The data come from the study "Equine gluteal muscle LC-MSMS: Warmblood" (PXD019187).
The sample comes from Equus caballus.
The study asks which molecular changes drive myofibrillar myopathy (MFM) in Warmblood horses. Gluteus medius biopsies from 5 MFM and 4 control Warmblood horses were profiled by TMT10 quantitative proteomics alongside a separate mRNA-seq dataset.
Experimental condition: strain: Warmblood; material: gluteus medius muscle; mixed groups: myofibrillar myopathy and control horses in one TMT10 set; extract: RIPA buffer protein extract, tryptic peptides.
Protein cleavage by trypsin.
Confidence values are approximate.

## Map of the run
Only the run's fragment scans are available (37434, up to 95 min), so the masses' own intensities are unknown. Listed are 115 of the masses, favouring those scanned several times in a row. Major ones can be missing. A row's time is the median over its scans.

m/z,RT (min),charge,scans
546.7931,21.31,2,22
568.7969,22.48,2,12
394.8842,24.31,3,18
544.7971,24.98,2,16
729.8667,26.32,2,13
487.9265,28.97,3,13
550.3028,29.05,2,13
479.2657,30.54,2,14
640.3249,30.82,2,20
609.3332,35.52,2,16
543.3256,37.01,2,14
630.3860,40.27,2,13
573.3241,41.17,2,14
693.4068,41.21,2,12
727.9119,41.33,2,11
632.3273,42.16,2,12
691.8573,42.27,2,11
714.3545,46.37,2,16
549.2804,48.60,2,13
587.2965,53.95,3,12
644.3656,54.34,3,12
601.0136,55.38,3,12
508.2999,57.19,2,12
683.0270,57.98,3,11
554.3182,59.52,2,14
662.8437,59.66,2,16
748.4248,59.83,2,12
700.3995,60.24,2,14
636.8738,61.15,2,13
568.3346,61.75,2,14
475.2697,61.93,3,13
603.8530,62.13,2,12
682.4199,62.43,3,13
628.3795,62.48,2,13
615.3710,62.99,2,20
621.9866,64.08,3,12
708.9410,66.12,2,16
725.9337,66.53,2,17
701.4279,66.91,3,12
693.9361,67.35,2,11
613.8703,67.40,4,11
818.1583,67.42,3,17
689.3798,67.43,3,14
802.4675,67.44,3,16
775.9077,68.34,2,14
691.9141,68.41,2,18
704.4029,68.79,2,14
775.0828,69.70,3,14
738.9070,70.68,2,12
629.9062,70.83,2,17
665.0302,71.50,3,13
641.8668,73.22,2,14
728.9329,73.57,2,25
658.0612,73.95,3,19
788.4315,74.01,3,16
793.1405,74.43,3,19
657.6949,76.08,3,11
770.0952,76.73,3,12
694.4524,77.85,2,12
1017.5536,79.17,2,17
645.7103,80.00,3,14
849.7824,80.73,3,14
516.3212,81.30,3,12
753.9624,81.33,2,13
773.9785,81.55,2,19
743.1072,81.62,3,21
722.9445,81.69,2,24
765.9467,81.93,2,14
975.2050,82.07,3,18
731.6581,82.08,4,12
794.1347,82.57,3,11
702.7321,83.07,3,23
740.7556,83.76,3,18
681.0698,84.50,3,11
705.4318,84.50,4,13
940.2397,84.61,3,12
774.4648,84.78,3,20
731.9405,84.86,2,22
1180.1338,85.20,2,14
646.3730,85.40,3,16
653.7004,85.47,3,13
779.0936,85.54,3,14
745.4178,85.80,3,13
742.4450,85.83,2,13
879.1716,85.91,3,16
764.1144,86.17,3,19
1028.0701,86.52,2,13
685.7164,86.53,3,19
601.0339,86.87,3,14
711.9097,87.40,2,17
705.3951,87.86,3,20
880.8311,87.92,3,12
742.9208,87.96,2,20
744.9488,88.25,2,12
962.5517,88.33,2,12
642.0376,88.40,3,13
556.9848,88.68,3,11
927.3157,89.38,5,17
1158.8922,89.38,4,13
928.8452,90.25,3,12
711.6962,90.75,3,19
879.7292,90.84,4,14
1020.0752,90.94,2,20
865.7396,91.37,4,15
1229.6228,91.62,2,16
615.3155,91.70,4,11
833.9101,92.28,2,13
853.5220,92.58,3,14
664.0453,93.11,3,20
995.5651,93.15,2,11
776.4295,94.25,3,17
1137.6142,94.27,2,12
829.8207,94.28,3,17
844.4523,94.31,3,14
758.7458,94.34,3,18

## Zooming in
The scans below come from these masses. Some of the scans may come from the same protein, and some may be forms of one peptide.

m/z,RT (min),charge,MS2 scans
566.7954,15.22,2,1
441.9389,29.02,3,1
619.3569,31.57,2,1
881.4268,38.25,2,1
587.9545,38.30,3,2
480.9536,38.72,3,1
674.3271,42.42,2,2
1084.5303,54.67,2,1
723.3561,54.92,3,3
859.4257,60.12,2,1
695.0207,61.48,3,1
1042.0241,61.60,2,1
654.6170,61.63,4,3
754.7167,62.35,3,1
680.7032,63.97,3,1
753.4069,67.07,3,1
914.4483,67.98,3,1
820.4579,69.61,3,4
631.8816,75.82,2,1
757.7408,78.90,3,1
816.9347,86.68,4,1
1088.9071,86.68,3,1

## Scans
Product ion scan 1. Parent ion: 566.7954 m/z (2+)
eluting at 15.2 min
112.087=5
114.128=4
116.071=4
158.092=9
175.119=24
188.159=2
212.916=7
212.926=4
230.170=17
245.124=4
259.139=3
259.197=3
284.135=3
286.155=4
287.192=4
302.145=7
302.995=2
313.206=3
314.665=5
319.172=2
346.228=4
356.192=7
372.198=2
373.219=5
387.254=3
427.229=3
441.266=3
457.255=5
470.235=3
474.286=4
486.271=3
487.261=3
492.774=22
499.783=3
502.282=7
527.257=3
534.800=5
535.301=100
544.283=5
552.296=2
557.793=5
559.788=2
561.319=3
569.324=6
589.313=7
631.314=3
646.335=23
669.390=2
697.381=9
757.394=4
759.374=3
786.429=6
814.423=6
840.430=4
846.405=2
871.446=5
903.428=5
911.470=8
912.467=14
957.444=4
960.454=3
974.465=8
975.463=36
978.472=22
Sequence: [TMT6plex]-GSQSGPAGSR
Certainty: 0.99
Matched peaks: imm R-NH3 at 112.087, y1-NH3 at 158.092, y1 at 175.119, tag ion at 230.170, y2-NH3 at 245.124, a1 at 259.197, b1 at 287.192, y3-NH3 at 302.145, y3 at 319.172, a2 at 346.228, y4-H2O at 372.198, y5-NH3 at 470.235, a3 at 474.286, y5 at 487.261, b3 at 502.282, y6-NH3 at 527.257, y6 at 544.283, precursor-H2O²⁺ at 557.793, a4 at 561.319, b4 at 589.313, y7 at 631.314, b5 at 646.335, y8 at 759.374, a7 at 786.429, b7 at 814.423, y9 at 846.405, b8 at 871.446

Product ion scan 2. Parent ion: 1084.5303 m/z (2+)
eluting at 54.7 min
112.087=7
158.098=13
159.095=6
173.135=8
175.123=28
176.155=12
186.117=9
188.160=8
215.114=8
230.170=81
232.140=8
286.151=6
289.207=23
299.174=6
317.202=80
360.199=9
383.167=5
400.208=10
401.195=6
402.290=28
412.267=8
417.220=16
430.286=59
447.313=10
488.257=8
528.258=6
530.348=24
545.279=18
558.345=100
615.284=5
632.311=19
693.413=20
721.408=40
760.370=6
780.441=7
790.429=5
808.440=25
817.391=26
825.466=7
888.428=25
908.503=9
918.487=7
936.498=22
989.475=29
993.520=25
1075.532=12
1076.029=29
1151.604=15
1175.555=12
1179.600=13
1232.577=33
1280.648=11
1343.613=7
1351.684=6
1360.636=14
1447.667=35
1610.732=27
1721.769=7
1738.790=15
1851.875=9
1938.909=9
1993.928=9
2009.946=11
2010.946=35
Sequence: [TMT6plex]-SLQYSQGWTAGQSGAGGAGR
Certainty: 0.99
Matched peaks: imm R-NH3 at 112.087, y2-NH3 at 215.114, tag ion at 230.170, y2 at 232.140, y3-NH3 at 286.151, a1 at 289.207, b1 at 317.202, y4 at 360.199, a2 at 402.290, y5 at 417.220, b2 at 430.286, y6 at 488.257, y7-NH3 at 528.258, a3 at 530.348, y7 at 545.279, b3 at 558.345, y8-NH3 at 615.284, y8 at 632.311, a4 at 693.413, b4 at 721.408, y9 at 760.370, a5 at 780.441, b5-H2O at 790.429, b5 at 808.440, y10 at 817.391, y11 at 888.428, a6 at 908.503, b6-H2O at 918.487, b6 at 936.498, y12 at 989.475, b7 at 993.520, precursor-H2O²⁺ at 1075.532, precursor-NH3²⁺ at 1076.029, a8 at 1151.604, y13 at 1175.555, b8 at 1179.600, y14 at 1232.577, b9 at 1280.648, y15-NH3 at 1343.613, b10 at 1351.684, y15 at 1360.636, y16 at 1447.667, y17 at 1610.732, y18-NH3 at 1721.769, y18 at 1738.790, y19 at 1851.875

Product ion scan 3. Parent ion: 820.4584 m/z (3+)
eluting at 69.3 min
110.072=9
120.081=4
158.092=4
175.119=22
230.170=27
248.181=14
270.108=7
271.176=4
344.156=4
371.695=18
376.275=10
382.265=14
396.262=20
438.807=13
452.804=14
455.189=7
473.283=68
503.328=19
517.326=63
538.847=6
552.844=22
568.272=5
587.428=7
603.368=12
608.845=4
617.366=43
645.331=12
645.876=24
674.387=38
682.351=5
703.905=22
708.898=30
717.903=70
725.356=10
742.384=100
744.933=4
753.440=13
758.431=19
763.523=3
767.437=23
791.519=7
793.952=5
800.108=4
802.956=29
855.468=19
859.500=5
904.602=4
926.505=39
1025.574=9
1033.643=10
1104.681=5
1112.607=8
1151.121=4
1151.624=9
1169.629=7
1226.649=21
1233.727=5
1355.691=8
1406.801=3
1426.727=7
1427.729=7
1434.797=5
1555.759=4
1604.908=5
Sequence: [TMT6plex]-K[TMT6plex]GFLEAEGGSVALPGDGQLR
Certainty: 0.99
Matched peaks: imm F at 120.081, y1-NH3 at 158.092, y1 at 175.119, tag ion at 230.170, internal PGD at 270.108, y2-NH3 at 271.176, y7²⁺ at 371.695, b3²⁺ at 396.262, b4²⁺ at 452.804, internal PGDGQ at 455.189, y4 at 473.283, b5²⁺ at 517.326, b6²⁺ at 552.844, internal PGDGQL at 568.272, b1 at 587.428, b7²⁺ at 617.366, y6 at 645.331, b8²⁺ at 645.876, b9²⁺ at 674.387, b10-H2O²⁺ at 708.898, b10²⁺ at 717.903, y7-NH3 at 725.356, y7 at 742.384, b11-H2O²⁺ at 758.431, a3 at 763.523, b11²⁺ at 767.437, b3 at 791.519, b12-H2O²⁺ at 793.952, b12²⁺ at 802.956, y8 at 855.468, b13²⁺ at 859.500, b4 at 904.602, y9 at 926.505, y10 at 1025.574, b5 at 1033.643, b6 at 1104.681, y11 at 1112.607, y12-H2O at 1151.624, y12 at 1169.629, y13 at 1226.649, b7 at 1233.727, y14 at 1355.691, a10 at 1406.801, y15 at 1426.727, y15 M+1 at 1427.729, b10 at 1434.797, y16 at 1555.759, b12 at 1604.908

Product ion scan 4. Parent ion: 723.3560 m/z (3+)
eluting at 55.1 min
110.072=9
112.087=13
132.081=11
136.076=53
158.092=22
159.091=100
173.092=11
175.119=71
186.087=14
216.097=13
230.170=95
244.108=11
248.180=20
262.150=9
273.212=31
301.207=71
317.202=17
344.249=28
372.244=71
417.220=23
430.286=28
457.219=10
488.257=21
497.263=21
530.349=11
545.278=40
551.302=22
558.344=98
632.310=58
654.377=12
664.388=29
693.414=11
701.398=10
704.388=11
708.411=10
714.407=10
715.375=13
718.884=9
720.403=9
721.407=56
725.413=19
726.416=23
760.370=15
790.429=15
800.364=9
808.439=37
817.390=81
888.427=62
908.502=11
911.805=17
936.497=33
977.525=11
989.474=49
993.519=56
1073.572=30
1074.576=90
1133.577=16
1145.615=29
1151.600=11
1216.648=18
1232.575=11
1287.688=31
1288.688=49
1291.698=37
The same neutral mass as scan 2, at another charge and at about the same time. The peaks in common include that scan's y6, y7, y8, y9, y10, y11, y12 and y14.
Sequence: [TMT6plex]-SLQYSQGWTAGQSGAGGAGR
Certainty: 0.99
Matched peaks: imm R-NH3 at 112.087, imm Y at 136.076, y1-NH3 at 158.092, imm W at 159.091, internal TA at 173.092, y1 at 175.119, internal QG at 186.087, internal SQ at 216.097, tag ion at 230.170, internal GW at 244.108, b1 at 317.202, y5 at 417.220, b2 at 430.286, y6 at 488.257, a3 at 530.349, y7 at 545.278, b3 at 558.344, y8 at 632.310, a4 at 693.414, b4 at 721.407, y9 at 760.370, b5-H2O at 790.429, y10-NH3 at 800.364, b5 at 808.439, y10 at 817.390, y11 at 888.427, a6 at 908.502, b6 at 936.497, y12 at 989.474, b7 at 993.519, y14 at 1232.575

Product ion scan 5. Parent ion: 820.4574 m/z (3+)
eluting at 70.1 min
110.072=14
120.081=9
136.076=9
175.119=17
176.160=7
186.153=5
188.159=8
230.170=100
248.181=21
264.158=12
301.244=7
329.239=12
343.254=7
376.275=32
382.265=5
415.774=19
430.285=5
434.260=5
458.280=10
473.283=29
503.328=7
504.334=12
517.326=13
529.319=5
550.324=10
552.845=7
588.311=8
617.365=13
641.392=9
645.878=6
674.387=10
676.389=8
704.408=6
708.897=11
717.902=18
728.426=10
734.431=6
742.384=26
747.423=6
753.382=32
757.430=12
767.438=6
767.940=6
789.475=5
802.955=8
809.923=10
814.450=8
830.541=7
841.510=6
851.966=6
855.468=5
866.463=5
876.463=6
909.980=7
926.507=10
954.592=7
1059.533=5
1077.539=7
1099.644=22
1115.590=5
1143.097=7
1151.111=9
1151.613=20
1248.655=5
Same precursor as scan 3. Recurring here: that scan's b10²⁺, b11²⁺, b12²⁺, y1, y4, y7, y8 and y9.
Sequence: [TMT6plex]-K[TMT6plex]GFLEAEGGSVALPGDGQLR
Certainty: 0.99
Matched peaks: imm F at 120.081, y1 at 175.119, tag ion at 230.170, y4 at 473.283, b5²⁺ at 517.326, b6²⁺ at 552.845, y5 at 588.311, b7²⁺ at 617.365, b8²⁺ at 645.878, b9²⁺ at 674.387, b10-H2O²⁺ at 708.897, b10²⁺ at 717.902, y7 at 742.384, b11²⁺ at 767.438, b11²⁺ M+1 at 767.940, b12²⁺ at 802.955, precursor-H2O³⁺ at 814.450, y8 at 855.468, y9 at 926.507, y12-H2O at 1151.613

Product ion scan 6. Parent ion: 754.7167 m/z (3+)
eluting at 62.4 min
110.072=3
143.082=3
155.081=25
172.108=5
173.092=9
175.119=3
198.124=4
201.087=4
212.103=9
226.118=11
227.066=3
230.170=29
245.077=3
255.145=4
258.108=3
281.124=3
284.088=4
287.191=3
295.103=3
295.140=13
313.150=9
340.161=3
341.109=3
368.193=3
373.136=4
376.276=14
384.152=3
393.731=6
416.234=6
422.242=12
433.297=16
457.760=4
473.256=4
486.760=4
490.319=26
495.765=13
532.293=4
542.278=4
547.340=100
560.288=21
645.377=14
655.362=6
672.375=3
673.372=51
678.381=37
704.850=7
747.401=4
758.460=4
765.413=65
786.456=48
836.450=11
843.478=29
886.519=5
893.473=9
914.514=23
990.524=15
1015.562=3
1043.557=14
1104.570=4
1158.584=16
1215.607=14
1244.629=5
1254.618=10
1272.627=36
Sequence: [TMT6plex]-GEGSLLGAEDGGPGASMGGGK[TMT6plex]
Certainty: 0.99
Matched peaks: internal GP at 155.081, internal AE-CO at 173.092, internal AE at 201.087, internal GGP at 212.103, internal PGA at 226.118, internal ED-H2O at 227.066, tag ion at 230.170, internal ED at 245.077, internal GAE at 258.108, b1 at 287.191, internal PGAS at 313.150, internal GAED at 373.136, y1 at 376.276, b2 at 416.234, y2 at 433.297, b3 at 473.256, y9-H2O²⁺ at 486.760, y3 at 490.319, y9²⁺ at 495.765, a4 at 532.293, b4-H2O at 542.278, y4 at 547.340, b4 at 560.288, a5 at 645.377, b5-H2O at 655.362, b5 at 673.372, y5 at 678.381, y6-H2O at 747.401, a6 at 758.460, y6 at 765.413, b6 at 786.456, y7 at 836.450, b7 at 843.478, a8 at 886.519, y8 at 893.473, b8 at 914.514, y9 at 990.524, a9 at 1015.562, b9 at 1043.557, y11 at 1104.570, b10 at 1158.584, b11 at 1215.607, a12 at 1244.629, b12-H2O at 1254.618, b12 at 1272.627

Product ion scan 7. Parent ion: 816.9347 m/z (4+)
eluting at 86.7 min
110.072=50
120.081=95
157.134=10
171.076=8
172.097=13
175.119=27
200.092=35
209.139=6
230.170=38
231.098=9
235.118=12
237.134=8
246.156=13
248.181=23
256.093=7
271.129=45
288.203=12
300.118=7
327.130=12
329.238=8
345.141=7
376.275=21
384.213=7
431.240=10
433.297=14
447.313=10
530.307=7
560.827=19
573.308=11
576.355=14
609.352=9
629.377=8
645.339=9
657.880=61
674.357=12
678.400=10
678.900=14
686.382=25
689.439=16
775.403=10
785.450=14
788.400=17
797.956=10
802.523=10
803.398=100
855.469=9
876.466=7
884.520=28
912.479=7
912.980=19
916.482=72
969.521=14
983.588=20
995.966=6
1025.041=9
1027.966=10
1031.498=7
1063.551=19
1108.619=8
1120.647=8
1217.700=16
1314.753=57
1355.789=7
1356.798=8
Sequence: [TMT6plex]-VEDTEIFSTELDASAIPPHVVVPLTEAR
Certainty: 0.99
Matched peaks: imm H at 110.072, imm F at 120.081, y1 at 175.119, internal HV-CO at 209.139, tag ion at 230.170, internal TE at 231.098, internal PH at 235.118, internal HV at 237.134, y2 at 246.156, b1 at 329.238, internal DASA at 345.141, internal PPHV at 431.240, internal PPHVV at 530.307, y10²⁺ at 560.827, b3 at 573.308, y11²⁺ at 609.352, internal PPHVVV at 629.377, y12²⁺ at 657.880, b4 at 674.357, y6 at 686.382, a5 at 775.403, y7 at 785.450, b5 at 803.398, y8 at 884.520, b6 at 916.482, y9 at 983.588, b7 at 1063.551, y10 at 1120.647, y11 at 1217.700, y12 at 1314.753

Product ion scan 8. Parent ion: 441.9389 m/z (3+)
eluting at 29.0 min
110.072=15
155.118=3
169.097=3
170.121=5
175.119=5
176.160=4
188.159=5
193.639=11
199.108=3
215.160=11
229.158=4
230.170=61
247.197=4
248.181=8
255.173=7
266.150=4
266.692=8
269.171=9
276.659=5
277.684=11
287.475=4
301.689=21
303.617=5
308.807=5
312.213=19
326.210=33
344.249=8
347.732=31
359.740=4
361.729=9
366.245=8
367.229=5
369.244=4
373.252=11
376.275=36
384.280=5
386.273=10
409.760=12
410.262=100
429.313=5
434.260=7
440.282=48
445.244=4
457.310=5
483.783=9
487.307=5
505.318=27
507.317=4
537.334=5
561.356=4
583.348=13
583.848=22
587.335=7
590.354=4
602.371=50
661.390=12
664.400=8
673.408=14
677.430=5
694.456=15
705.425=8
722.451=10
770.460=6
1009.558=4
Sequence: [TMT6plex]-RAPPAPEK[TMT6plex]
Certainty: 0.99
Matched peaks: internal AP at 169.097, b1²⁺ at 193.639, b2²⁺ at 229.158, tag ion at 230.170, internal APP at 266.150, b3-NH3²⁺ at 269.171, b3²⁺ at 277.684, y3²⁺ at 301.689, b4²⁺ at 326.210, b5²⁺ at 361.729, y1 at 376.275, b1 at 386.273, a2 at 429.313, y6²⁺ at 434.260, b2-NH3 at 440.282, b2 at 457.310, y2-H2O at 487.307, y2 at 505.318, b3-NH3 at 537.334, y3 at 602.371, y4 at 673.408, a5 at 694.456, b5-NH3 at 705.425, b5 at 722.451, y5 at 770.460

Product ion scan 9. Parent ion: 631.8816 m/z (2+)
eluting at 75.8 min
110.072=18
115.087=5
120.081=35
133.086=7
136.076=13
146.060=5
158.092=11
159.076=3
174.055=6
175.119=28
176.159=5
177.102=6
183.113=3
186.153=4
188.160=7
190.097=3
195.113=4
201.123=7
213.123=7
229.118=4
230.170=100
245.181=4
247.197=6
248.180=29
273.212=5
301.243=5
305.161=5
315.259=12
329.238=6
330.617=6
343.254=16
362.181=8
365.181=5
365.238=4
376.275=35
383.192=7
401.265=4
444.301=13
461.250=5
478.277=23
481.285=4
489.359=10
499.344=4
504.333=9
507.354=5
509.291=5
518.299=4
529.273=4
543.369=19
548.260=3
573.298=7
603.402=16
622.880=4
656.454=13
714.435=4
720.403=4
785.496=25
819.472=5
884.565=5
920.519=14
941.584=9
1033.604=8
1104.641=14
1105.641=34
Sequence: [TMT6plex]-LTVIEVGFR
Certainty: 0.99
Matched peaks: imm F at 120.081, y1-NH3 at 158.092, y1 at 175.119, tag ion at 230.170, y2-NH3 at 305.161, a1 at 315.259, b1 at 343.254, y3-NH3 at 362.181, b2 at 444.301, y4-NH3 at 461.250, y4 at 478.277, b3 at 543.369, precursor-H2O²⁺ at 622.880, b4 at 656.454, y6 at 720.403, b5 at 785.496, y7 at 819.472, b6 at 884.565, y8 at 920.519, b7 at 941.584

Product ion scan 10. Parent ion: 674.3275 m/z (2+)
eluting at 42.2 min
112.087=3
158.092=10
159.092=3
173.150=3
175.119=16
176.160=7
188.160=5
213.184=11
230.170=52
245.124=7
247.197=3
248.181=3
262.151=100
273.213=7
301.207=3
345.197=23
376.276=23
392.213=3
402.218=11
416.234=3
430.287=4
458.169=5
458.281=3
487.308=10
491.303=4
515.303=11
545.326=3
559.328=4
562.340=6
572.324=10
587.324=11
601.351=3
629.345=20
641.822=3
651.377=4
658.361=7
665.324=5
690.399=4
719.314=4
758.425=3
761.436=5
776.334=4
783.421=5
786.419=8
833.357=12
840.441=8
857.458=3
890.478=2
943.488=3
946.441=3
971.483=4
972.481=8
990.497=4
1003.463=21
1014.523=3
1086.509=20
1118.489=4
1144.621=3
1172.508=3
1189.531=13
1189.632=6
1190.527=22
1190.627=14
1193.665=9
Sequence: [TMT6plex]-DGLGGPGGMDSR
Certainty: 0.99
Matched peaks: imm R-NH3 at 112.087, y1-NH3 at 158.092, y1 at 175.119, tag ion at 230.170, y2-NH3 at 245.124, y2 at 262.151, b1 at 345.197, b2 at 402.218, internal PGGMD at 458.169, a3 at 487.308, b3 at 515.303, b4 at 572.324, a5 at 601.351, b5 at 629.345, precursor-H2O²⁺ at 665.324, y7 at 719.314, y8 at 776.334, b7 at 783.421, y9 at 833.357, b8 at 840.441, a9 at 943.488, y10 at 946.441, b9 at 971.483, y11 at 1003.463, b10 at 1086.509

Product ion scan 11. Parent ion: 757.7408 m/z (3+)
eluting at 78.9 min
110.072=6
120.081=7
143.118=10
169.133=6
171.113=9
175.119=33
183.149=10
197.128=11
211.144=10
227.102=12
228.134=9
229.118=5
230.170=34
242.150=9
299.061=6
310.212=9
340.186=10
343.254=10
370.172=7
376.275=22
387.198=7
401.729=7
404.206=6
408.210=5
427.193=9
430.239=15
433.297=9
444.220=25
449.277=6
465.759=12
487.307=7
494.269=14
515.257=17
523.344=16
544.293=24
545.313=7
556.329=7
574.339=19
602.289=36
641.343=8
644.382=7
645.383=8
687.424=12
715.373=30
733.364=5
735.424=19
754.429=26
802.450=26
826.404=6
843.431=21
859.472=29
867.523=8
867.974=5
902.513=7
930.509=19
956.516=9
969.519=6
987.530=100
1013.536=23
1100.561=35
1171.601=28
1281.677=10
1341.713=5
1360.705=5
Sequence: [TMT6plex]-IGSSLDGAGLASGLQLSAGPDR
Certainty: 0.99
Matched peaks: internal GL-CO at 143.118, internal GL at 171.113, y1 at 175.119, internal LD at 229.118, tag ion at 230.170, internal LQ at 242.150, b1 at 343.254, y3-NH3 at 370.172, y3 at 387.198, y4-NH3 at 427.193, y4 at 444.220, b3 at 487.307, y5 at 515.257, b4-H2O at 556.329, b4 at 574.339, y6 at 602.289, b5 at 687.424, y7 at 715.373, b6 at 802.450, y8-NH3 at 826.404, y8 at 843.431, b7 at 859.472, a8 at 902.513, b8 at 930.509, y9 at 956.516, b9-H2O at 969.519, b9 at 987.530, y10 at 1013.536, y11 at 1100.561, y12 at 1171.601, y14 at 1341.713

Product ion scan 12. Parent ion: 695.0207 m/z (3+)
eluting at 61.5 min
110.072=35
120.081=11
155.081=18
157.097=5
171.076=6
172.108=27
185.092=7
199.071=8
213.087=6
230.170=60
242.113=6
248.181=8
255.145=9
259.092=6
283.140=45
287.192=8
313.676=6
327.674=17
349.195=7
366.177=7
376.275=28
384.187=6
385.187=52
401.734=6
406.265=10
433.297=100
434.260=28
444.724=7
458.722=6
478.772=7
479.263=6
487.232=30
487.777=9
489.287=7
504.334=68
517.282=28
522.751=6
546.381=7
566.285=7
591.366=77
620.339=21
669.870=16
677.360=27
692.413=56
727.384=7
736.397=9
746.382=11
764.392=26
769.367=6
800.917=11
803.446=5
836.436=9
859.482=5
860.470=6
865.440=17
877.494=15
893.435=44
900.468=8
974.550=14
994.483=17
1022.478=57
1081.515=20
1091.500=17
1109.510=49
Sequence: [TMT6plex]-GFWGSEESPGQTSAGK[TMT6plex]
Certainty: 0.99
Matched peaks: imm F at 120.081, internal PG at 155.081, internal SP-CO at 157.097, internal SP at 185.092, tag ion at 230.170, internal SPG at 242.113, internal EE at 259.092, internal PGQ at 283.140, b1 at 287.192, y1 at 376.275, internal PGQT at 384.187, y6-H2O²⁺ at 401.734, a2 at 406.265, y2 at 433.297, b2 at 434.260, y8-H2O²⁺ at 478.772, y8-NH3²⁺ at 479.263, y8²⁺ at 487.777, y3 at 504.334, y4 at 591.366, b3 at 620.339, b4 at 677.360, y5 at 692.413, a5 at 736.397, b5-H2O at 746.382, b5 at 764.392, y6-NH3 at 803.446, y7-H2O at 859.482, y7-NH3 at 860.470, a6 at 865.440, y7 at 877.494, b6 at 893.435, y8 at 974.550, a7 at 994.483, b7 at 1022.478, a8 at 1081.515, b8-H2O at 1091.500, b8 at 1109.510

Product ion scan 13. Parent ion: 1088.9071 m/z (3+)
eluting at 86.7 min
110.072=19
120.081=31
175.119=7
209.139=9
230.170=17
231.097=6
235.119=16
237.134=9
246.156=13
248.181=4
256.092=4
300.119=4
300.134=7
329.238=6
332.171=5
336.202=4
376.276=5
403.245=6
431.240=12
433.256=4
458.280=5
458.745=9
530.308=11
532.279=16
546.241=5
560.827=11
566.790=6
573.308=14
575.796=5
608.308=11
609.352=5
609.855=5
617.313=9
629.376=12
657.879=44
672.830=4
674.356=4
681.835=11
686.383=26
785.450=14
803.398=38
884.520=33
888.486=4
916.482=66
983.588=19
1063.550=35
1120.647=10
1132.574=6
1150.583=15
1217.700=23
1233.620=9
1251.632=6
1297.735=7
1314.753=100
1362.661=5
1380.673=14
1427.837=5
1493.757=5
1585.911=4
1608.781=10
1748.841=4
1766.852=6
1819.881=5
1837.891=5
Same neutral mass as scan 7, at another charge and at about the same time. Recurring here: scan 7's y8, y9, y10, y10²⁺, y11, y11²⁺, y12 and y12²⁺.
Sequence: [TMT6plex]-VEDTEIFSTELDASAIPPHVVVPLTEAR
Certainty: 0.99
Matched peaks: imm H at 110.072, imm F at 120.081, y1 at 175.119, internal HV-CO at 209.139, tag ion at 230.170, internal TE at 231.097, internal PH at 235.119, internal HV at 237.134, y2 at 246.156, b1 at 329.238, internal PPH at 332.171, internal HVV at 336.202, internal PPHV at 431.240, internal PHVV at 433.256, b2 at 458.280, internal PPHVV at 530.308, y10²⁺ at 560.827, b3 at 573.308, y11²⁺ at 609.352, y11²⁺ M+1 at 609.855, internal PPHVVV at 629.376, y12²⁺ at 657.879, b4 at 674.356, y6 at 686.383, y7 at 785.450, b5 at 803.398, y8 at 884.520, a6 at 888.486, b6 at 916.482, y9 at 983.588, b7 at 1063.550, y10 at 1120.647, b8-H2O at 1132.574, b8 at 1150.583, y11 at 1217.700, b9-H2O at 1233.620, b9 at 1251.632, y12-NH3 at 1297.735, y12 at 1314.753, b10-H2O at 1362.661, b10 at 1380.673, y13 at 1427.837, b11 at 1493.757, y15 at 1585.911, b12 at 1608.781, b14-H2O at 1748.841, b14 at 1766.852, b15-H2O at 1819.881, b15 at 1837.891

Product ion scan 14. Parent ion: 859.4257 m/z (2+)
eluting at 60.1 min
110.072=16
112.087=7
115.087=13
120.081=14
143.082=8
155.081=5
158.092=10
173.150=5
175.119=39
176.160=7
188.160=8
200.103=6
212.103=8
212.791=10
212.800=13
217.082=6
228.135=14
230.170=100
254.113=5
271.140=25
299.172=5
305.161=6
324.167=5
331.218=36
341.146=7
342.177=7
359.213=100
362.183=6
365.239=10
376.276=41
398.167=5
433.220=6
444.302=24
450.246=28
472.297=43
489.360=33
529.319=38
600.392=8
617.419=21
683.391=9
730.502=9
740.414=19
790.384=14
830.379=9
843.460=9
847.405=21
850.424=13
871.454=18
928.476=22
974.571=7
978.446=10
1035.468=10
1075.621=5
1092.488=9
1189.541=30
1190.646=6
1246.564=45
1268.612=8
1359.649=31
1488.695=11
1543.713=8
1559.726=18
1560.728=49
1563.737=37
Sequence: [TMT6plex]-ELGPGGMGPGGEAGFR
Certainty: 0.99
Matched peaks: imm R-NH3 at 112.087, imm F at 120.081, internal GP at 155.081, y1-NH3 at 158.092, y1 at 175.119, internal GPG at 212.103, tag ion at 230.170, y2-NH3 at 305.161, a1 at 331.218, internal PGGE at 341.146, b1 at 359.213, y3-NH3 at 362.183, y4-NH3 at 433.220, a2 at 444.302, y4 at 450.246, b2 at 472.297, b3 at 529.319, b5 at 683.391, b6 at 740.414, y8 at 790.384, y9-NH3 at 830.379, a7 at 843.460, y9 at 847.405, precursor-H2O²⁺ at 850.424, b7 at 871.454, b8 at 928.476, y10 at 978.446, y11 at 1035.468, y12 at 1092.488, y13 at 1189.541, y14 at 1246.564, b12 at 1268.612, y15 at 1359.649

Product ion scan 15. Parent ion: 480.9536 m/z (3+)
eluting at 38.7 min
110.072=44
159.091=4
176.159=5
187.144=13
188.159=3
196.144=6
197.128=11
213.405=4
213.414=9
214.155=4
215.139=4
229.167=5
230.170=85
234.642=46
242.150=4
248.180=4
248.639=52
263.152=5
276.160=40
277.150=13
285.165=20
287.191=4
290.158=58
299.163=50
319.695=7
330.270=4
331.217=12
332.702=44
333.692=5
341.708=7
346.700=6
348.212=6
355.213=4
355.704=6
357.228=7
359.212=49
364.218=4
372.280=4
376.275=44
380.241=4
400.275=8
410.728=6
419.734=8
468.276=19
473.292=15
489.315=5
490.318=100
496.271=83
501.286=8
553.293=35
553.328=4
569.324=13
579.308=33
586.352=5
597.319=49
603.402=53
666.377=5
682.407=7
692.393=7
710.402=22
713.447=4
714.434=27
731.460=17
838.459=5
Sequence: [TMT6plex]-EHTLQINK[TMT6plex]
Certainty: 0.99
Matched peaks: imm H at 110.072, internal TL-CO at 187.144, internal TL-H2O at 197.128, internal LQ-CO at 214.155, internal TL at 215.139, tag ion at 230.170, internal LQ at 242.150, b2²⁺ at 248.639, b3-H2O²⁺ at 290.158, b3²⁺ at 299.163, a1 at 331.217, b4-H2O²⁺ at 346.700, b4²⁺ at 355.704, b1 at 359.212, y1 at 376.275, b5-H2O²⁺ at 410.728, b5²⁺ at 419.734, a2 at 468.276, y2 at 490.318, b2 at 496.271, a3 at 569.324, b3-H2O at 579.308, b3 at 597.319, y3 at 603.402, a4 at 682.407, b4-H2O at 692.393, b4 at 710.402, y4-H2O at 713.447, y4-NH3 at 714.434, y4 at 731.460, b5 at 838.459

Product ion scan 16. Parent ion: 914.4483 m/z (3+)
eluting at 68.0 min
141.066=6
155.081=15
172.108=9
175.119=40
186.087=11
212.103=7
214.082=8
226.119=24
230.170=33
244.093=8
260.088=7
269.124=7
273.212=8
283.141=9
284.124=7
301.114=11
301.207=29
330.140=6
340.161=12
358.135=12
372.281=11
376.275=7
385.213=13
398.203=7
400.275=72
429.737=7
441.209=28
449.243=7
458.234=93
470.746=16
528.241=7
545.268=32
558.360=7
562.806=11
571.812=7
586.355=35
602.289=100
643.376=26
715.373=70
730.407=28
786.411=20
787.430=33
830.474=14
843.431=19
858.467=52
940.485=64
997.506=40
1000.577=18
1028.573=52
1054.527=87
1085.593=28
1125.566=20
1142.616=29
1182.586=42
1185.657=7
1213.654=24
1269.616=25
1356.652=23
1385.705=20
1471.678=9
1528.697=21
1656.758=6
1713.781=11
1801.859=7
Sequence: [TMT6plex]-AVWGSGAGLGGAGDSSGAGGPGALGSPGER
Certainty: 0.99
Matched peaks: internal GP at 155.081, y1 at 175.119, internal GAG at 186.087, internal GGP at 212.103, internal PGA at 226.119, tag ion at 230.170, internal AGD at 244.093, internal GDS at 260.088, internal GGPG at 269.124, a1 at 273.212, internal AGGP at 283.141, internal PGE at 284.124, internal GAGD at 301.114, b1 at 301.207, a2 at 372.281, b2 at 400.275, y4-NH3 at 441.209, y4 at 458.234, y10²⁺ at 470.746, y5-NH3 at 528.241, y5 at 545.268, a3 at 558.360, b3 at 586.355, y6 at 602.289, b4 at 643.376, y7 at 715.373, b5 at 730.407, y8 at 786.411, b6 at 787.430, a7 at 830.474, y9 at 843.431, b7 at 858.467, y10 at 940.485, y11 at 997.506, a9 at 1000.577, b9 at 1028.573, y12 at 1054.527, b10 at 1085.593, y13 at 1125.566, b11 at 1142.616, y14 at 1182.586, a12 at 1185.657, b12 at 1213.654, y15 at 1269.616, y16 at 1356.652, b14 at 1385.705, y17 at 1471.678, y18 at 1528.697, y20 at 1656.758, y21 at 1713.781, b20 at 1801.859

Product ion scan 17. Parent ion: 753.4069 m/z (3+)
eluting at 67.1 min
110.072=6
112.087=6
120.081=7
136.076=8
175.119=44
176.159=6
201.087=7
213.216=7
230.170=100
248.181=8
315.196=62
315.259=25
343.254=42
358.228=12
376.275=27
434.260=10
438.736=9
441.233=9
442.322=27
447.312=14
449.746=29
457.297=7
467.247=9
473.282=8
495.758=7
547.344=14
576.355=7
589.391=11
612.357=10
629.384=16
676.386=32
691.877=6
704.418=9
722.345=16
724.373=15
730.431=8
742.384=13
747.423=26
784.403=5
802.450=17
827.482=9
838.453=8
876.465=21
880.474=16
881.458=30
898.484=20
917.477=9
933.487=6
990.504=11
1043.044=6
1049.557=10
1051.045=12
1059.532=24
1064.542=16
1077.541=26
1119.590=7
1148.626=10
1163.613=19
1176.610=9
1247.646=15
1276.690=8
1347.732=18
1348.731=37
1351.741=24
Sequence: [TMT6plex]-GFLEAEGGSVALPGDGQLRR
Certainty: 0.99
Matched peaks: imm R-NH3 at 112.087, imm F at 120.081, y1 at 175.119, internal EA at 201.087, tag ion at 230.170, y5²⁺ at 315.196, b2 at 434.260, y8-NH3²⁺ at 441.233, y8²⁺ at 449.746, b3 at 547.344, y5-NH3 at 612.357, y5 at 629.384, b4 at 676.386, y14²⁺ at 691.877, b5 at 747.423, y7-NH3 at 784.403, b6 at 876.465, y8-H2O at 880.474, y8-NH3 at 881.458, y8 at 898.484, b7 at 933.487, b8 at 990.504, a9 at 1049.557, b9-H2O at 1059.532, b9 at 1077.541, a10 at 1148.626, b10 at 1176.610, b11 at 1247.646

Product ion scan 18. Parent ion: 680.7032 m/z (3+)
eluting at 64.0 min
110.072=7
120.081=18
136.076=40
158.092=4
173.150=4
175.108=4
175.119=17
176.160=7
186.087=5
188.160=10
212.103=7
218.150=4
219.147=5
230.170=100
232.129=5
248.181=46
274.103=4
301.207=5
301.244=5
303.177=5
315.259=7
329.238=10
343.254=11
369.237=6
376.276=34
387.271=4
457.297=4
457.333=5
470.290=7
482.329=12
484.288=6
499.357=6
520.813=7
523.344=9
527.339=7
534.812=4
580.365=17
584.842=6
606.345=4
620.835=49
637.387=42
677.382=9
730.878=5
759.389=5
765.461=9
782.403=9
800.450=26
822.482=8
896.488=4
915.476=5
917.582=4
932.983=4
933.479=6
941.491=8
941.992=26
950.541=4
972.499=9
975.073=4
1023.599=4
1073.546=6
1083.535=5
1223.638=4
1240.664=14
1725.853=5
Sequence: [TMT6plex]-IRPWGQTGDYGGFK[TMT6plex]
Certainty: 0.99
Matched peaks: imm F at 120.081, imm Y at 136.076, internal GQ-CO at 158.092, internal GQ at 186.087, tag ion at 230.170, internal TGD at 274.103, a1 at 315.259, b1 at 343.254, y1 at 376.276, b2-NH3 at 482.329, b6²⁺ at 484.288, b2 at 499.357, y2 at 523.344, b7²⁺ at 534.812, y3 at 580.365, b9²⁺ at 620.835, y4 at 637.387, b11²⁺ at 730.878, b12²⁺ at 759.389, b4-NH3 at 765.461, y5 at 800.450, b5-NH3 at 822.482, y6 at 915.476, b6-NH3 at 950.541, y7 at 972.499, y8 at 1073.546, b9-NH3 at 1223.638, b9 at 1240.664

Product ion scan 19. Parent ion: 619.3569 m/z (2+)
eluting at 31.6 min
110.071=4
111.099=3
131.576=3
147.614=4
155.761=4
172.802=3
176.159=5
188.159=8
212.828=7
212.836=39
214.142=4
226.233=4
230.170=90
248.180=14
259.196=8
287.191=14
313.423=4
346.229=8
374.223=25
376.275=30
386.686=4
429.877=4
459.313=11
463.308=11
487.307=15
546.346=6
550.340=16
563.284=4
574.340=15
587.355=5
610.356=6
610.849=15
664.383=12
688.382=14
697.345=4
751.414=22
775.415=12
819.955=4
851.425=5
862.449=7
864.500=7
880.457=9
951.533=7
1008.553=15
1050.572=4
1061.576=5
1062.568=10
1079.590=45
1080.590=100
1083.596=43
Sequence: [TMT6plex]-GSLSNSSK[TMT6plex]
Certainty: 0.99
Matched peaks: tag ion at 230.170, a1 at 259.196, b1 at 287.191, a2 at 346.229, b2 at 374.223, y1 at 376.275, a3 at 459.313, y2 at 463.308, b3 at 487.307, a4 at 546.346, y3 at 550.340, b4 at 574.340, precursor-H2O²⁺ at 610.356, precursor-NH3²⁺ at 610.849, y4 at 664.383, b5 at 688.382, y5 at 751.414, b6 at 775.415, b7 at 862.449, y6 at 864.500, y7 at 951.533

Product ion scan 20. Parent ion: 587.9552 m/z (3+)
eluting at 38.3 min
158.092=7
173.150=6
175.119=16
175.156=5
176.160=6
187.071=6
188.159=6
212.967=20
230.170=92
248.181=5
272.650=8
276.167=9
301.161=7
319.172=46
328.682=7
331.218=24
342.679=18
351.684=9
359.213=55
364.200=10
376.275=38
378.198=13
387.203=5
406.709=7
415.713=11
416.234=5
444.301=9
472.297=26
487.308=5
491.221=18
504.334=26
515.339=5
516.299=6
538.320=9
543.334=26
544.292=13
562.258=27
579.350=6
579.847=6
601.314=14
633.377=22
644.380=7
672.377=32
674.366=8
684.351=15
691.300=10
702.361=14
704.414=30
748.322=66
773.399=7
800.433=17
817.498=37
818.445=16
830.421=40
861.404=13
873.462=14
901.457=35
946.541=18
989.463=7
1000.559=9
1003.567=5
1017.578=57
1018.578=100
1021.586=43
Sequence: [TMT6plex]-EGQGTAGALGEAGDGSR
Certainty: 0.99
Matched peaks: y1-NH3 at 158.092, y1 at 175.119, tag ion at 230.170, y3-H2O at 301.161, y3 at 319.172, a1 at 331.218, b1 at 359.213, b2 at 416.234, y5 at 491.221, a3 at 516.299, b3 at 544.292, y6 at 562.258, b4 at 601.314, a5 at 674.366, b5-H2O at 684.351, y7 at 691.300, b5 at 702.361, y8 at 748.322, b6 at 773.399, b7 at 830.421, y9 at 861.404, a8 at 873.462, b8 at 901.457, y11 at 989.463

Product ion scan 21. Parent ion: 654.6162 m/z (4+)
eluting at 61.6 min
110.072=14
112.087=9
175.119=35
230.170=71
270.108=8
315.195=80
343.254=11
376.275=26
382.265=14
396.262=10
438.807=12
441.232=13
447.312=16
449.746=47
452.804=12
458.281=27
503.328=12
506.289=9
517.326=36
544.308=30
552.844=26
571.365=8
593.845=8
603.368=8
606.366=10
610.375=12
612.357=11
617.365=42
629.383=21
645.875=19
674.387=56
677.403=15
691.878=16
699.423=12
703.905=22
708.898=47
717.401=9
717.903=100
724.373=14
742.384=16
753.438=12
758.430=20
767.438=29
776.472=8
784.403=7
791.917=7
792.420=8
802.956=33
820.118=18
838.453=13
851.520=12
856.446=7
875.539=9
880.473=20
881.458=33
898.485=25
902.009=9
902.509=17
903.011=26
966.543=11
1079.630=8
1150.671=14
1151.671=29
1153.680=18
Relative to scan 3, the neutral mass is about 156.08 Da heavier. Recurring here: that scan's b6²⁺, b7²⁺, b8²⁺, b9²⁺, b10²⁺, b11²⁺, b12²⁺ and y1. Moved by the same mass, divided by the ion's charge: that scan's y7 to 898.485 (y8 here), y7²⁺ to 449.746 (y8²⁺ here).
Sequence: [TMT6plex]-K[TMT6plex]GFLEAEGGSVALPGDGQLRR
Certainty: 0.99
Matched peaks: imm R-NH3 at 112.087, y1 at 175.119, tag ion at 230.170, internal PGD at 270.108, y5²⁺ at 315.195, b3²⁺ at 396.262, y8-NH3²⁺ at 441.232, y8²⁺ at 449.746, b4²⁺ at 452.804, y9²⁺ at 506.289, b5²⁺ at 517.326, b6²⁺ at 552.844, y5-NH3 at 612.357, b7²⁺ at 617.365, y5 at 629.383, b8²⁺ at 645.875, b9²⁺ at 674.387, y14²⁺ at 691.878, b10-H2O²⁺ at 708.898, b10²⁺ at 717.903, b11-H2O²⁺ at 758.430, b11²⁺ at 767.438, y7-NH3 at 784.403, y16²⁺ at 791.917, y16²⁺ M+1 at 792.420, b12²⁺ at 802.956, y17²⁺ at 856.446, y8-H2O at 880.473, y8-NH3 at 881.458, y8 at 898.485
Probable co-eluting peptide: [TMT6plex]-LDLQYAK[TMT6plex], 2+, precursor 654.90. Ions: y1 at 376.275, y2 at 447.312, b2 at 458.281, b3 at 571.365, y3 at 610.375, b4 at 699.423, y5 at 851.520, y6 at 966.543

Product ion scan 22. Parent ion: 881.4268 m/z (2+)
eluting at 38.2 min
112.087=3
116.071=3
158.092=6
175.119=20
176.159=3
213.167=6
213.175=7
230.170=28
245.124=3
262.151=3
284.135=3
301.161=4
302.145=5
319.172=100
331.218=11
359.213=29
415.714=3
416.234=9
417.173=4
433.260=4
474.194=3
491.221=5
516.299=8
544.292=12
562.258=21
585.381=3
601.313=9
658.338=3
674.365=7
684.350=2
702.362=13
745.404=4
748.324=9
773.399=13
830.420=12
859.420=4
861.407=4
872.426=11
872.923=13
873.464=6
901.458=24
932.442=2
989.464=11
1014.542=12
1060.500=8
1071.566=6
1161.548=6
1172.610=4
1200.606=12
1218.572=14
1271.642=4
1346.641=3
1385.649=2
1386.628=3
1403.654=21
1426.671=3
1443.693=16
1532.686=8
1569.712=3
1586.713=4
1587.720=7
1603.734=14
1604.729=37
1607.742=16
Same neutral mass as scan 20, in a different charge state and at about the same time. Shared peaks include scan 20's b8, y1, y3, y5, y6, y8, y9 and y11.
Sequence: [TMT6plex]-EGQGTAGALGEAGDGSR
Certainty: 0.99
Matched peaks: imm R-NH3 at 112.087, y1-NH3 at 158.092, y1 at 175.119, tag ion at 230.170, y2-NH3 at 245.124, y2 at 262.151, y3-H2O at 301.161, y3-NH3 at 302.145, y3 at 319.172, a1 at 331.218, b1 at 359.213, b2 at 416.234, y4-NH3 at 417.173, y5-NH3 at 474.194, y5 at 491.221, a3 at 516.299, b3 at 544.292, y6 at 562.258, b4 at 601.313, a5 at 674.365, b5-H2O at 684.350, b5 at 702.362, a6 at 745.404, y8 at 748.324, b6 at 773.399, b7 at 830.420, y9 at 861.407, precursor-H2O²⁺ at 872.426, precursor-NH3²⁺ at 872.923, a8 at 873.464, b8 at 901.458, y10 at 932.442, y11 at 989.464, b9 at 1014.542, y12 at 1060.500, b10 at 1071.566, y13 at 1161.548, a11 at 1172.610, b11 at 1200.606, y14 at 1218.572, b12 at 1271.642, y15 at 1346.641, y16-H2O at 1385.649, y16-NH3 at 1386.628, y16 at 1403.654, b14-NH3 at 1426.671, b14 at 1443.693

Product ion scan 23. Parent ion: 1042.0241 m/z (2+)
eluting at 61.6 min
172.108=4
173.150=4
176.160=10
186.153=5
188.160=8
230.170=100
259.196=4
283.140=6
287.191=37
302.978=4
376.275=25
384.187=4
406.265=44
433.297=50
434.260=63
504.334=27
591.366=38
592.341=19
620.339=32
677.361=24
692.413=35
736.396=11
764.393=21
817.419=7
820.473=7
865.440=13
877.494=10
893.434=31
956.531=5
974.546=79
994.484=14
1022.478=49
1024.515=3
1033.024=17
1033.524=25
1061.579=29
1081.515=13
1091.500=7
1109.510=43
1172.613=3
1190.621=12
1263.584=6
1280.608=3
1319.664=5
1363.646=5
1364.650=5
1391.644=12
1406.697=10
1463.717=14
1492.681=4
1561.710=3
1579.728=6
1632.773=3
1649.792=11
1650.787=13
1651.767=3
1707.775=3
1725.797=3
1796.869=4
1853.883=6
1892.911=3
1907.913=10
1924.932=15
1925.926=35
Same neutral mass as scan 12, in a different charge state and at about the same time. Shared peaks include scan 12's b8, y1, y2, y3, y4, y5, y7 and y8.
Sequence: [TMT6plex]-GFWGSEESPGQTSAGK[TMT6plex]
Certainty: 0.99
Matched peaks: tag ion at 230.170, a1 at 259.196, internal PGQ at 283.140, b1 at 287.191, y1 at 376.275, internal PGQT at 384.187, a2 at 406.265, y2 at 433.297, b2 at 434.260, y3 at 504.334, y4 at 591.366, a3 at 592.341, b3 at 620.339, b4 at 677.361, y5 at 692.413, a5 at 736.396, b5 at 764.393, y6 at 820.473, a6 at 865.440, y7 at 877.494, b6 at 893.434, y8-H2O at 956.531, y8 at 974.546, a7 at 994.484, b7 at 1022.478, precursor-H2O²⁺ at 1033.024, precursor-NH3²⁺ at 1033.524, y9 at 1061.579, a8 at 1081.515, b8-H2O at 1091.500, b8 at 1109.510, y10-H2O at 1172.613, y10 at 1190.621, b10 at 1263.584, y11 at 1319.664, a11 at 1363.646, a11 M+1 at 1364.650, b11 at 1391.644, y12 at 1406.697, y13 at 1463.717, b12 at 1492.681, b13-H2O at 1561.710, b13 at 1579.728, y14 at 1649.792, y14 M+1 at 1650.787, y14 M+2 at 1651.767, b15 at 1707.775, y15 at 1796.869

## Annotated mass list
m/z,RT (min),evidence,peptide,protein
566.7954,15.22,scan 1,[TMT6plex]-GSQSGPAGSR,Immunoglobulin-like and fibronectin type III domain-containing protein 1 (A0A3Q2HDI2)
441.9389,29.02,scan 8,[TMT6plex]-RAPPAPEK[TMT6plex],Immunoglobulin-like and fibronectin type III domain-containing protein 1 (A0A3Q2HDI2)
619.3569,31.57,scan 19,[TMT6plex]-GSLSNSSK[TMT6plex],Immunoglobulin-like and fibronectin type III domain-containing protein 1 (A0A3Q2HDI2)
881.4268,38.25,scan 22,[TMT6plex]-EGQGTAGALGEAGDGSR,Immunoglobulin-like and fibronectin type III domain-containing protein 1 (A0A3Q2HDI2)
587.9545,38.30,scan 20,[TMT6plex]-EGQGTAGALGEAGDGSR,Immunoglobulin-like and fibronectin type III domain-containing protein 1 (A0A3Q2HDI2)
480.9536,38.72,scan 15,[TMT6plex]-EHTLQINK[TMT6plex],Immunoglobulin-like and fibronectin type III domain-containing protein 1 (A0A3Q2HDI2)
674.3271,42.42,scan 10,[TMT6plex]-DGLGGPGGMDSR,Immunoglobulin-like and fibronectin type III domain-containing protein 1 (A0A3Q2HDI2)
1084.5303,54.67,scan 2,[TMT6plex]-SLQYSQGWTAGQSGAGGAGR,Immunoglobulin-like and fibronectin type III domain-containing protein 1 (A0A3Q2HDI2)
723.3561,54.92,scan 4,[TMT6plex]-SLQYSQGWTAGQSGAGGAGR,Immunoglobulin-like and fibronectin type III domain-containing protein 1 (A0A3Q2HDI2)
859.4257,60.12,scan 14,[TMT6plex]-ELGPGGMGPGGEAGFR,a variant or close relative of Immunoglobulin-like and fibronectin type III domain-containing protein 1 (A0A3Q2HDI2)
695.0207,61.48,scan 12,[TMT6plex]-GFWGSEESPGQTSAGK[TMT6plex],Immunoglobulin-like and fibronectin type III domain-containing protein 1 (A0A3Q2HDI2)
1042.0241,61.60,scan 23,[TMT6plex]-GFWGSEESPGQTSAGK[TMT6plex],Immunoglobulin-like and fibronectin type III domain-containing protein 1 (A0A3Q2HDI2)
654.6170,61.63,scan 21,[TMT6plex]-K[TMT6plex]GFLEAEGGSVALPGDGQLRR,Immunoglobulin-like and fibronectin type III domain-containing protein 1 (A0A3Q2HDI2)
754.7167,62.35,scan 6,[TMT6plex]-GEGSLLGAEDGGPGASMGGGK[TMT6plex],Immunoglobulin-like and fibronectin type III domain-containing protein 1 (A0A3Q2HDI2)
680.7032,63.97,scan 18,[TMT6plex]-IRPWGQTGDYGGFK[TMT6plex],Immunoglobulin-like and fibronectin type III domain-containing protein 1 (A0A3Q2HDI2)
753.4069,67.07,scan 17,[TMT6plex]-GFLEAEGGSVALPGDGQLRR,Immunoglobulin-like and fibronectin type III domain-containing protein 1 (A0A3Q2HDI2)
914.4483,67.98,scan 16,[TMT6plex]-AVWGSGAGLGGAGDSSGAGGPGALGSPGER,Immunoglobulin-like and fibronectin type III domain-containing protein 1 (A0A3Q2HDI2)
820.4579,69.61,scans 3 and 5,[TMT6plex]-K[TMT6plex]GFLEAEGGSVALPGDGQLR,Immunoglobulin-like and fibronectin type III domain-containing protein 1 (A0A3Q2HDI2)
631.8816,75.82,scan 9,[TMT6plex]-LTVIEVGFR,Immunoglobulin-like and fibronectin type III domain-containing protein 1 (A0A3Q2HDI2)
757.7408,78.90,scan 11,[TMT6plex]-IGSSLDGAGLASGLQLSAGPDR,Immunoglobulin-like and fibronectin type III domain-containing protein 1 (A0A3Q2HDI2)
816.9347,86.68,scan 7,[TMT6plex]-VEDTEIFSTELDASAIPPHVVVPLTEAR,Immunoglobulin-like and fibronectin type III domain-containing protein 1 (A0A3Q2HDI2)
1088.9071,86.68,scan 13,[TMT6plex]-VEDTEIFSTELDASAIPPHVVVPLTEAR,Immunoglobulin-like and fibronectin type III domain-containing protein 1 (A0A3Q2HDI2)

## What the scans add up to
- Scans 1, 2, 3, 4, 5, 6, 7, 8, 9, 10, 11, 12, 13, 14, 15, 16, 17, 18, 19, 20, 21, 22 and 23: 18 peptides of Immunoglobulin-like and fibronectin type III domain-containing protein 1 (A0A3Q2HDI2) or of its close relatives.